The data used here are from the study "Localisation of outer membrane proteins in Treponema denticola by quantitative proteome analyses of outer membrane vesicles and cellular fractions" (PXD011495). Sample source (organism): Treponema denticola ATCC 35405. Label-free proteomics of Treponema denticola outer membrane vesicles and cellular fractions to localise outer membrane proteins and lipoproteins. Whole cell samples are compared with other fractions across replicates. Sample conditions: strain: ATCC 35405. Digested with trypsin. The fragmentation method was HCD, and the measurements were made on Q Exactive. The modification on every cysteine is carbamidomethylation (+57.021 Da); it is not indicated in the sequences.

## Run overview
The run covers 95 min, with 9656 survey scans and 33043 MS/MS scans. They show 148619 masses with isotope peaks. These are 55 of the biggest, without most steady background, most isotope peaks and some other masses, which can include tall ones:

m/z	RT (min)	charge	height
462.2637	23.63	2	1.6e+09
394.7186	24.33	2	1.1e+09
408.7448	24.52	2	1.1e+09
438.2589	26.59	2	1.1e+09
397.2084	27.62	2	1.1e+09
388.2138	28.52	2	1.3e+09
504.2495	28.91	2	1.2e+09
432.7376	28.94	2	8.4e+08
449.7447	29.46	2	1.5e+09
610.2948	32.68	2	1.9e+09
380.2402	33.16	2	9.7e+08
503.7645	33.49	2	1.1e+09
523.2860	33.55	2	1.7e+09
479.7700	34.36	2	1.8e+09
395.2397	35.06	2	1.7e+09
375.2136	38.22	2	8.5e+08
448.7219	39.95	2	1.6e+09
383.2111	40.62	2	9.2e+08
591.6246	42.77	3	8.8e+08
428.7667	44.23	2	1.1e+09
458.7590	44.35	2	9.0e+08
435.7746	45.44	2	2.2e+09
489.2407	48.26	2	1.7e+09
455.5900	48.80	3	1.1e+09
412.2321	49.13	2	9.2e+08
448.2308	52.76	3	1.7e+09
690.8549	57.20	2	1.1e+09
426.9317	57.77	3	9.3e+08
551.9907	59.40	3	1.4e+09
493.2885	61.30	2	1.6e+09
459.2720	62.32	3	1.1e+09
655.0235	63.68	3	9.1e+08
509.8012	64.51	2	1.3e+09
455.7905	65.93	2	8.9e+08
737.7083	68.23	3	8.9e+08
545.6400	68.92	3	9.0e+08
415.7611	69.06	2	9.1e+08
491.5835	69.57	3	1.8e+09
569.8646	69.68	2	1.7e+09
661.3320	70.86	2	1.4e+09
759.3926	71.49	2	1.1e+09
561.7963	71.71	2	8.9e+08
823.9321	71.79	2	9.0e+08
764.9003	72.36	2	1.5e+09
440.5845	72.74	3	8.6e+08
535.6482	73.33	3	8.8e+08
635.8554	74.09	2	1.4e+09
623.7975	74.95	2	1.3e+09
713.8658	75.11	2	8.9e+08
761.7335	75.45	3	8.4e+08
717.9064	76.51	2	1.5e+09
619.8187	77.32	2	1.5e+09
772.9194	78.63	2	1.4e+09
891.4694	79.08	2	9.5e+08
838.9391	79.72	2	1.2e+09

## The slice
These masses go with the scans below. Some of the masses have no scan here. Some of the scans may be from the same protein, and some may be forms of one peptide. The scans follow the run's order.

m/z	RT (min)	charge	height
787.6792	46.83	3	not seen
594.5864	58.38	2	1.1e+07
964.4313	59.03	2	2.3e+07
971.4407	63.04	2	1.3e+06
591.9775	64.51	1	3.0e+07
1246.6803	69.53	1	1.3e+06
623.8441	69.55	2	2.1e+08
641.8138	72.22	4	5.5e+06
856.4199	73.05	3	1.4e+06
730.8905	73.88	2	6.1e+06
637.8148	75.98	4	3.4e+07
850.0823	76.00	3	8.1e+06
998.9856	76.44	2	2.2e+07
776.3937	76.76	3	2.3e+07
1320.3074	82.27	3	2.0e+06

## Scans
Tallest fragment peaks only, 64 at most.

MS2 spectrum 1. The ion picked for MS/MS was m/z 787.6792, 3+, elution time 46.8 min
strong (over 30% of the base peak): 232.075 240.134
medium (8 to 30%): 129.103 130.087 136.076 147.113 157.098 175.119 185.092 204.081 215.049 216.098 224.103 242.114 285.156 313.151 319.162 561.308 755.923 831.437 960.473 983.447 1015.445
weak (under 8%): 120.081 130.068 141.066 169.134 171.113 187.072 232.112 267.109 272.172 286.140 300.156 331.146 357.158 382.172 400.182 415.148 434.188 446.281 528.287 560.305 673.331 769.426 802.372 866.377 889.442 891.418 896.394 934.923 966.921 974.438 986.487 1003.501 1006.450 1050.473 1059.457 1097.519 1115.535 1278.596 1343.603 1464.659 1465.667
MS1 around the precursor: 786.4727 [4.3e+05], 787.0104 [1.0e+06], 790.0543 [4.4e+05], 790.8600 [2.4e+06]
Sequence: ACVPSGASTGEYEALEM(ox)RDGDK via the M+2 peak
Confidence: 0.90
Annotation: 147.113 y1 | 319.162 y3 | 434.188 y4 | 866.377 y7 | 232.075 b2 | 331.146 b3 | 129.103 y1-H2O | 130.087 y1-NH3 | 673.331 y6-CH4SO | 802.372 y7-CH4SO | 986.487 y9-CH4SO | 1115.535 y10-CH4SO | 1278.596 y11-CH4SO | 1464.659 y13-CH4SO | 204.081 a2 | 216.098 SGA internal | 224.103 PSG-H2O internal | 242.114 PSG internal | 313.151 PSGA internal | 357.158 CVP internal | 400.182 PSGAS internal | 136.076 imm Y | 1465.667 y13-CH4SO iso1

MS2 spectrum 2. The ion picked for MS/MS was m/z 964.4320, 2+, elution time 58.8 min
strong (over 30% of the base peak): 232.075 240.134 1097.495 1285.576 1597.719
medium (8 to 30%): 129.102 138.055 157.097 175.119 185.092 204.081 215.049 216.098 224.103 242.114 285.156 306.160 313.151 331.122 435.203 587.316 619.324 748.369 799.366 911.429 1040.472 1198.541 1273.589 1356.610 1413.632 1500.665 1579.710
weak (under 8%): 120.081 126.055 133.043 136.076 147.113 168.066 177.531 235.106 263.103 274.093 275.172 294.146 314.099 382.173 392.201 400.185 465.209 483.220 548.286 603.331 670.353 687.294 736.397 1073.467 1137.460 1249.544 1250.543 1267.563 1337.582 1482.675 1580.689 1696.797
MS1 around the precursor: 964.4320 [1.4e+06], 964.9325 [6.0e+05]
Sequence: ACVPSGASTGEYEALEMR
Confidence: 0.99
Annotation: 175.119 y1 | 306.160 y2 | 435.203 y3 | 548.286 y4 | 619.324 y5 | 748.369 y6 | 911.429 y7 | 1040.472 y8 | 1097.495 y9 | 1198.541 y10 | 1285.576 y11 | 1356.610 y12 | 1413.632 y13 | 1500.665 y14 | 1597.719 y15 | 799.366 y15 2+ | 1696.797 y16 | 232.075 b2 | 1267.563 y11-H2O | 1579.710 y15-H2O | 1580.689 y15-NH3 | 204.081 a2 | 157.097 PS-CO internal | 185.092 PS internal | 216.098 SGA internal | 224.103 PSG-H2O internal | 242.114 PSG internal | 313.151 PSGA internal | 400.185 PSGAS internal | 133.043 imm C(cam) | 136.076 imm Y

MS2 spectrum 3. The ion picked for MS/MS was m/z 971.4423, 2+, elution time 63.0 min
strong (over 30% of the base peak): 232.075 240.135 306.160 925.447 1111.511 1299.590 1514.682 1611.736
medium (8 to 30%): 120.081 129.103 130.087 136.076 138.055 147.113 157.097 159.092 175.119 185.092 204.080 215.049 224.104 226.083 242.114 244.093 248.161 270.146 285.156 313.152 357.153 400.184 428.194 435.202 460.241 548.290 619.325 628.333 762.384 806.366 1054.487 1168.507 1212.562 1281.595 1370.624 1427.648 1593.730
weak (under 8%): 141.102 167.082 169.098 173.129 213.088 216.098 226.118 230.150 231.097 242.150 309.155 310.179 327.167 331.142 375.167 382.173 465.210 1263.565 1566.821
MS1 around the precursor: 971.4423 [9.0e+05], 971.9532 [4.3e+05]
Against scan 2, this peptide measures about 14.02 Da heavier. Recurring here: scan 2's b2, y1, y2, y3, y4 and y5. Moved by the same mass: scan 2's y6 to 762.384, y7 to 925.447, y8 to 1054.487, y9 to 1111.511, y10 to 1212.562.
Sequence: ACVPSGASTGEYE(me)ALEMR
Confidence: 0.90
Annotation: 175.119 y1 | 306.160 y2 | 435.202 y3 | 548.290 y4 | 619.325 y5 | 762.384 y6 | 925.447 y7 | 1054.487 y8 | 1111.511 y9 | 1212.562 y10 | 1299.590 y11 | 1370.624 y12 | 1427.648 y13 | 1514.682 y14 | 1611.736 y15 | 806.366 y15 2+ | 232.075 b2 | 331.142 b3 | 428.194 b4 | 1593.730 y15-H2O | 204.080 a2 | 157.097 PS-CO internal | 167.082 PS-H2O internal | 185.092 PS internal | 216.098 SGA internal | 224.104 PSG-H2O internal | 242.114 PSG internal | 313.152 PSGA internal | 400.184 PSGAS internal | 136.076 imm Y

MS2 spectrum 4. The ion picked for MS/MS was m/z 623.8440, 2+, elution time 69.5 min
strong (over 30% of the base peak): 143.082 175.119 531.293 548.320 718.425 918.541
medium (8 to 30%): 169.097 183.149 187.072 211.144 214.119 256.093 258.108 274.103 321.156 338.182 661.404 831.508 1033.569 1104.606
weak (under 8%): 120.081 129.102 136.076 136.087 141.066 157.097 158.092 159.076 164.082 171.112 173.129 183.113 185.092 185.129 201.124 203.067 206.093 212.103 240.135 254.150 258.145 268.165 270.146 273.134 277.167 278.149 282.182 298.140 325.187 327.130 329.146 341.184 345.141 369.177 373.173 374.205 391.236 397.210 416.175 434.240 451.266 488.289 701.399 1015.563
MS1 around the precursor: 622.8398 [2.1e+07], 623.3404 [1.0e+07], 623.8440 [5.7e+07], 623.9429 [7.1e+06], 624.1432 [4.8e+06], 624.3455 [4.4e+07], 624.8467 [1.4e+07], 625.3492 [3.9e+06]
Sequence: AAADSLGLPLYR
Confidence: 0.99
Annotation: 175.119 y1 | 338.182 y2 | 451.266 y3 | 548.320 y4 | 661.404 y5 | 718.425 y6 | 831.508 y7 | 918.541 y8 | 1033.569 y9 | 1104.606 y10 | 143.082 b2 | 214.119 b3 | 329.146 b4 | 416.175 b5 | 158.092 y1-NH3 | 321.156 y2-NH3 | 434.240 y3-NH3 | 531.293 y4-NH3 | 701.399 y6-NH3 | 1015.563 y9-H2O | 159.076 AD-CO internal | 171.112 LG internal | 173.129 SL-CO internal | 183.113 SL-H2O internal | 183.149 LP-CO internal | 187.072 AD internal | 201.124 SL internal | 203.067 DS internal | 211.144 LP internal | 240.135 SLG-H2O internal | 256.093 ADS-H2O internal | 258.108 AAD internal | 258.145 SLG internal | 268.165 GLP internal | 274.103 ADS internal | 345.141 AADS internal | 373.173 DSLG internal | 374.205 PLY internal | 136.076 imm Y

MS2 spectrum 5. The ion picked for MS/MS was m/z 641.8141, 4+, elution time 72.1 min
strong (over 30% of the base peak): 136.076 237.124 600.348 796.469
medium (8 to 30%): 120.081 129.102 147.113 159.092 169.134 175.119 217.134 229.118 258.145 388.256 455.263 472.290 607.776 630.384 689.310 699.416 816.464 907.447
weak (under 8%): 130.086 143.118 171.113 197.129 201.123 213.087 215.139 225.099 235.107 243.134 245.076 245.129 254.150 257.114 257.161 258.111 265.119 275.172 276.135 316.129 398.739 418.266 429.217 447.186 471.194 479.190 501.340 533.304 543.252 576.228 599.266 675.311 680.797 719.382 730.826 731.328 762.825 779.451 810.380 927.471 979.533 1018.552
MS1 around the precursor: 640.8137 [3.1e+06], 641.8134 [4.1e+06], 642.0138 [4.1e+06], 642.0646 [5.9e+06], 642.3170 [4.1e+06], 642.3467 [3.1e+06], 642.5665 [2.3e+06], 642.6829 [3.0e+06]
Sequence: HSDNKIDFQEYM(ox)IMPVGAPSIR
Confidence: 0.90
Other contenders: HSDNKIDFQEYMIM(ox)PVGAPSIR [0.10]
The peaks do not settle the modification site.
Annotation (best match): 175.119 y1 | 472.290 y4 | 600.348 y6 | 699.416 y7 | 796.469 y8 | 398.739 y8 2+ | 225.099 b2 | 810.380 b7 | 543.252 b9 2+ | 607.776 b10 2+ | 689.310 b11 2+ | 762.825 b12 2+ | 455.263 y4-NH3 | 599.266 b10-NH3 2+ | 680.797 b11-NH3 2+ | 169.134 PV-CO internal | 197.129 PV internal | 201.123 SI internal | 229.118 ID internal | 254.150 PVG internal | 258.111 QE internal | 276.135 FQ internal | 120.081 imm F | 136.076 imm Y
Looks chimeric with: KKPFSDELYWEILQK [z=3] - 147.113 y1 | 275.172 y2 | 388.256 y3 | 501.340 y4 | 630.384 y5 | 816.464 y6 | 979.533 y7

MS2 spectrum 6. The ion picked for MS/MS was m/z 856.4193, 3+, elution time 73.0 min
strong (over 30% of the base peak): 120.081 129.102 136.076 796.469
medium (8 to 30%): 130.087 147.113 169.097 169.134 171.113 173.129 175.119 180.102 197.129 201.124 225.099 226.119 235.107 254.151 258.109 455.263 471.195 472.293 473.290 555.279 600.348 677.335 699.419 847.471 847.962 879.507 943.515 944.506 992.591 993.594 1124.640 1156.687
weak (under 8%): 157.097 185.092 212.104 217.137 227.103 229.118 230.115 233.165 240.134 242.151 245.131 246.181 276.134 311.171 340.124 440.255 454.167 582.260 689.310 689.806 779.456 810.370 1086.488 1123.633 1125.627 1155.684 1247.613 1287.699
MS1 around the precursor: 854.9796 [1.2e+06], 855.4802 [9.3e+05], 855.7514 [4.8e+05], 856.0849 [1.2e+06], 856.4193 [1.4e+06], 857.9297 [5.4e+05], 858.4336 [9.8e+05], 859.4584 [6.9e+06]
Sequence: HSDNKIDFQEYMIM(ox)PVGAPSIR via the M+3 peak
Confidence: 0.80
Other contenders: HSDNKIDFQEYM(ox)IMPVGAPSIR via the M+3 peak [0.15]
The peaks do not settle the modification site.
Annotation (best match): 175.119 y1 | 472.293 y4 | 600.348 y6 | 699.419 y7 | 796.469 y8 | 943.515 y9 | 225.099 b2 | 340.124 b3 | 454.167 b4 | 582.260 b5 | 810.370 b7 | 689.310 b11 2+ | 455.263 y4-NH3 | 779.456 y8-NH3 | 879.507 y9-CH4SO | 992.591 y10-CH4SO | 1123.633 y11-CH4SO | 677.335 b6-H2O | 1086.488 b19-H2O 2+ | 129.102 VG-CO internal | 157.097 VG internal | 169.097 AP internal | 169.134 PV-CO internal | 173.129 SI-CO internal | 185.092 PS internal | 197.129 PV internal | 201.124 SI internal | 217.137 MI-CO internal | 226.119 GAP internal | 229.118 ID internal | 230.115 QE-CO internal | 245.131 MI internal | 254.151 PVG internal | 258.109 QE internal | 276.134 FQ internal | 120.081 imm F | 136.076 imm Y | 689.806 b11 2+ iso1 | 993.594 y10-CH4SO iso1 | 1124.640 y11-CH4SO iso1

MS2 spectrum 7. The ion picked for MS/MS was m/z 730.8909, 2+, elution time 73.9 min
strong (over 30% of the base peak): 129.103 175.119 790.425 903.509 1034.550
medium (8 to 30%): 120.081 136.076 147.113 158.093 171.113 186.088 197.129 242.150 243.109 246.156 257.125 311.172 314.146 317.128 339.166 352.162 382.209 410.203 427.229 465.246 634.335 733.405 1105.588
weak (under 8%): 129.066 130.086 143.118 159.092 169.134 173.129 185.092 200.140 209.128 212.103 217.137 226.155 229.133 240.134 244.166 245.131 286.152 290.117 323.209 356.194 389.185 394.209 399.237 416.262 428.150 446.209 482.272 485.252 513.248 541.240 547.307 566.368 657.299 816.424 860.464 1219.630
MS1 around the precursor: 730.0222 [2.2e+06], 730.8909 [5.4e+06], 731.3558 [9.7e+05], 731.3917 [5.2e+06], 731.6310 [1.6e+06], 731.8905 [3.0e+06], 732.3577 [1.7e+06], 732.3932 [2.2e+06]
Sequence: LGANAMLGVSMAVAR
Confidence: 0.99
Annotation: 175.119 y1 | 246.156 y2 | 416.262 y4 | 547.307 y5 | 634.335 y6 | 733.405 y7 | 790.425 y8 | 903.509 y9 | 1034.550 y10 | 1105.588 y11 | 1219.630 y12 | 171.113 b2 | 242.150 b3 | 356.194 b4 | 427.229 b5 | 158.093 y1-NH3 | 229.133 y2-NH3 | 399.237 y4-NH3 | 339.166 b4-NH3 | 410.203 b5-NH3 | 541.240 b6-NH3 | 143.118 a2 | 129.066 GA internal | 186.088 AN internal | 217.137 ML-CO internal | 243.109 GAN internal | 245.131 ML internal | 257.125 ANA internal | 290.117 SMA internal | 314.146 GANA internal | 317.128 NAM internal | 389.185 VSMA internal

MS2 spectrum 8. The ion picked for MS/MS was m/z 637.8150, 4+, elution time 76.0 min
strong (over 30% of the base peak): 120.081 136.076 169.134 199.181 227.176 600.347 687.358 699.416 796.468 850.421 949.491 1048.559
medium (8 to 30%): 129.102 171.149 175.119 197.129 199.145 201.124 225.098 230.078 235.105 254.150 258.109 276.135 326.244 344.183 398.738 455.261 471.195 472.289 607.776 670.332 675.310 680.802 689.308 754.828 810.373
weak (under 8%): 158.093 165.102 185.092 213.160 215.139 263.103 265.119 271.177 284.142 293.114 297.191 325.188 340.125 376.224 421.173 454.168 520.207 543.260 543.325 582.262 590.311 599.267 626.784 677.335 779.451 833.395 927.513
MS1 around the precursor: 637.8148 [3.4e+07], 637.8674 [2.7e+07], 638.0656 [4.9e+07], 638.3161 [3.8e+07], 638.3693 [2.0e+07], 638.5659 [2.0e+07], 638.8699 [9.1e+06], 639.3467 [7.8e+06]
Relative to scan 5, the neutral mass is about 16.00 Da lighter. The peaks in common include scan 5's b10 2+, b11 2+, y1, y4, y6, y7, y8 and y8 2+. Moved by the same mass, divided by the ion's charge: that scan's b12 2+ to 754.828.
Sequence: HSDNKIDFQEYMIMPVGAPSIR
Confidence: 0.99
Annotation: 175.119 y1 | 472.289 y4 | 543.325 y5 | 600.347 y6 | 699.416 y7 | 796.468 y8 | 398.738 y8 2+ | 927.513 y9 | 225.098 b2 | 340.125 b3 | 454.168 b4 | 582.262 b5 | 810.373 b7 | 543.260 b9 2+ | 607.776 b10 2+ | 689.308 b11 2+ | 754.828 b12 2+ | 158.093 y1-NH3 | 271.177 y2-NH3 | 455.261 y4-NH3 | 677.335 b6-H2O | 599.267 b10-NH3 2+ | 169.134 PV-CO internal | 185.092 PS internal | 197.129 PV internal | 201.124 SI internal | 230.078 DN internal | 254.150 PVG internal | 258.109 QE internal | 263.103 DF internal | 265.119 EY-CO internal | 276.135 FQ internal | 293.114 EY internal | 325.188 PVGA internal | 421.173 QEY internal | 520.207 DFQE internal | 120.081 imm F | 136.076 imm Y
Looks chimeric with: LLVVYPWTQR [z=2] - 227.176 b2 | 326.244 b3 | 687.358 y5 | 850.421 y6 | 949.491 y7 | 1048.559 y8

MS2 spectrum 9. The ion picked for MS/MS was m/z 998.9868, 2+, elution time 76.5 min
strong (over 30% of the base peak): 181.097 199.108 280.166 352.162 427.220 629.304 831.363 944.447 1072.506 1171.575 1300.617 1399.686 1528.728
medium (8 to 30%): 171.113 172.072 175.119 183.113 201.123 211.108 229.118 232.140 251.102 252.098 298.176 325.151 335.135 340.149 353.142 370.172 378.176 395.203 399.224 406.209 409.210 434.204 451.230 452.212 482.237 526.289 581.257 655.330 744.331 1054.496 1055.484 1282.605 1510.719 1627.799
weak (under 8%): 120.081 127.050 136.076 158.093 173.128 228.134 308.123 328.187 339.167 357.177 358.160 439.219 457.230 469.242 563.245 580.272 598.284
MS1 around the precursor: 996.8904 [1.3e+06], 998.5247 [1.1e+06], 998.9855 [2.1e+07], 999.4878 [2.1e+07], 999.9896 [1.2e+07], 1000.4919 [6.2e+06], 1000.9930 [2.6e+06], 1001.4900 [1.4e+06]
Sequence: GNPTVEVEVQLSDFSYGR
Confidence: 0.99
Annotation: 175.119 y1 | 232.140 y2 | 395.203 y3 | 482.237 y4 | 629.304 y5 | 744.331 y6 | 831.363 y7 | 944.447 y8 | 1072.506 y9 | 1171.575 y10 | 1300.617 y11 | 1399.686 y12 | 1528.728 y13 | 1627.799 y14 | 172.072 b2 | 370.172 b4 | 469.242 b5 | 598.284 b6 | 158.093 y1-NH3 | 378.176 y3-NH3 | 1054.496 y9-H2O | 1055.484 y9-NH3 | 1282.605 y11-H2O | 1510.719 y13-H2O | 252.098 b3-NH3 | 352.162 b4-H2O | 353.142 b4-NH3 | 451.230 b5-H2O | 452.212 b5-NH3 | 580.272 b6-H2O | 581.257 b6-NH3 | 171.113 PT-CO internal | 173.128 TV-CO internal | 181.097 PT-H2O internal | 183.113 TV-H2O internal | 199.108 PT internal | 201.123 TV internal | 211.108 VE-H2O internal | 228.134 VQ internal | 229.118 VE internal | 251.102 SY internal | 280.166 PTV-H2O internal | 298.176 PTV internal | 308.123 SYG internal | 328.187 VEV internal | 339.167 EVQ-H2O internal | 340.149 EVE-H2O internal | 357.177 EVQ internal | 358.160 EVE internal | 427.220 PTVE internal | 457.230 VEVE internal | 526.289 PTVEV internal | 655.330 PTVEVE internal | 120.081 imm F | 136.076 imm Y

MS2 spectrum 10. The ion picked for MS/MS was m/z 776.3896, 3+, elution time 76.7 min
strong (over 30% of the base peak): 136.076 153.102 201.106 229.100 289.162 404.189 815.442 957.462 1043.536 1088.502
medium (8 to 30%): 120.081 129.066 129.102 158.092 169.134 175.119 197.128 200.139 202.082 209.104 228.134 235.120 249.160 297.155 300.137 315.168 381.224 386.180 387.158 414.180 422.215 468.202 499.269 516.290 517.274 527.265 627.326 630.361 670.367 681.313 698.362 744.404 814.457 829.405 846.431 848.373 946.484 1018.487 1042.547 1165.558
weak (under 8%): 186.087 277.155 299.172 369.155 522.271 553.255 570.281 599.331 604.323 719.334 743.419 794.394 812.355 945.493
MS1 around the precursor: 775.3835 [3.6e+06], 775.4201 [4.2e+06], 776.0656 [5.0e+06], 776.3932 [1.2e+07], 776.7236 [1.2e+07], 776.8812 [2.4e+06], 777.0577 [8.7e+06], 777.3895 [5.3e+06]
Sequence: YLGGVHAMQMPVPMANIIN(deam)GGR
Confidence: 0.99
Annotation: 175.119 y1 | 289.162 y3 | 404.189 y4 | 517.274 y5 | 630.361 y6 | 744.404 y7 | 815.442 y8 | 946.484 y9 | 1043.536 y10 | 522.271 y10 2+ | 277.155 b2 | 627.326 b6 | 698.362 b7 | 829.405 b8 | 957.462 b9 | 1088.502 b10 | 158.092 y1-NH3 | 386.180 y4-H2O | 387.158 y4-NH3 | 249.160 a2 | 599.331 a6 | 670.367 a7 | 169.134 PV-CO internal | 186.087 AN internal | 197.128 PV internal | 200.139 NI-CO internal | 201.106 MP-CO internal | 209.104 HA internal | 228.134 NI internal | 229.100 MP internal | 299.172 ANI internal | 300.137 PMA internal | 414.180 PMAN internal | 468.202 HAMQ internal | 527.265 PMANI internal | 136.076 imm Y

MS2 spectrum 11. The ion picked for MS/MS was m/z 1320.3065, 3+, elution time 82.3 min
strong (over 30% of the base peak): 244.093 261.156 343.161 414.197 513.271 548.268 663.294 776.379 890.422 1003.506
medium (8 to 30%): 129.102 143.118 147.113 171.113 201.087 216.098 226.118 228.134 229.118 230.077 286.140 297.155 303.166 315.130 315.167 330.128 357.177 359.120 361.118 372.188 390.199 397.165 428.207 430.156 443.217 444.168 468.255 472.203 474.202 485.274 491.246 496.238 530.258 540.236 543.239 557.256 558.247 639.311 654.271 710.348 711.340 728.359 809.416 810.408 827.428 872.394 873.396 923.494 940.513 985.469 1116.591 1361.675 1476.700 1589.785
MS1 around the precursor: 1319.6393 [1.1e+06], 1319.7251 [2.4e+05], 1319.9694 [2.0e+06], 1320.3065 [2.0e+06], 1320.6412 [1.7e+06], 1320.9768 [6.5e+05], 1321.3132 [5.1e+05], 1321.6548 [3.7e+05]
Sequence: AVDQVNTVIAEELDGADALDQAEIDNMLINLDGTENK via the M+2 peak
Confidence: 0.98
Annotation: 147.113 y1 | 261.156 y2 | 390.199 y3 | 491.246 y4 | 548.268 y5 | 663.294 y6 | 776.379 y7 | 890.422 y8 | 1003.506 y9 | 1116.591 y10 | 1361.675 y12 | 1476.700 y13 | 1589.785 y14 | 171.113 b2 | 286.140 b3 | 414.197 b4 | 513.271 b5 | 728.359 b7 | 827.428 b8 | 940.513 b9 | 129.102 y1-H2O | 372.188 y3-H2O | 530.258 y5-H2O | 873.396 y8-NH3 | 496.238 b5-NH3 | 710.348 b7-H2O | 809.416 b8-H2O | 810.408 b8-NH3 | 143.118 a2 | 485.274 a5 | 201.087 AE internal | 216.098 NT internal | 228.134 QV internal | 229.118 LD internal | 230.077 DN internal | 244.093 DQ internal | 297.155 VNT-H2O internal | 315.130 DQA internal | 315.167 VNT internal | 330.128 AEE internal | 343.161 VDQ internal | 357.177 LDQ internal | 359.120 DGAD internal | 361.118 DNM internal | 443.217 IAEE internal | 472.203 EIDN internal | 474.202 IDNM internal

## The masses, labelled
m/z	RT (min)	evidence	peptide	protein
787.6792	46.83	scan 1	ACVPSGASTGEYEALEM(ox)RDGDK via the M+2 peak	eno
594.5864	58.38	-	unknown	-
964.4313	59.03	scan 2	ACVPSGASTGEYEALEMR	eno
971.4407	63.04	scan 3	ACVPSGASTGEYE(me)ALEMR	eno
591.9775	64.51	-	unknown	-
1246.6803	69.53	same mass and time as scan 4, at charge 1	AAADSLGLPLYR	eno
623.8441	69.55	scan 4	AAADSLGLPLYR	eno
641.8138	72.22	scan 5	HSDNKIDFQEYM(ox)IMPVGAPSIR (site uncertain)	eno
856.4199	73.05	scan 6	HSDNKIDFQEYMIM(ox)PVGAPSIR via the M+3 peak (site uncertain)	eno
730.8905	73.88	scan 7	LGANAMLGVSMAVAR	eno
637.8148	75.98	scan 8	HSDNKIDFQEYMIMPVGAPSIR	eno
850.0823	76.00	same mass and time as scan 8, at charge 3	HSDNKIDFQEYMIMPVGAPSIR	eno
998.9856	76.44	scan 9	GNPTVEVEVQLSDFSYGR	eno
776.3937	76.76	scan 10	YLGGVHAMQMPVPMANIIN(deam)GGR	eno
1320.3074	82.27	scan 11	AVDQVNTVIAEELDGADALDQAEIDNMLINLDGTENK via the M+2 peak	eno

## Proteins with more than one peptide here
- Scans 1, 2, 3, 4, 5, 6, 7, 8, 9, 10 and 11: 8 peptides of Enolase (eno, Q73P50). These scans cover residues 17-56, 67-103 and 106-176 of its 433 residues.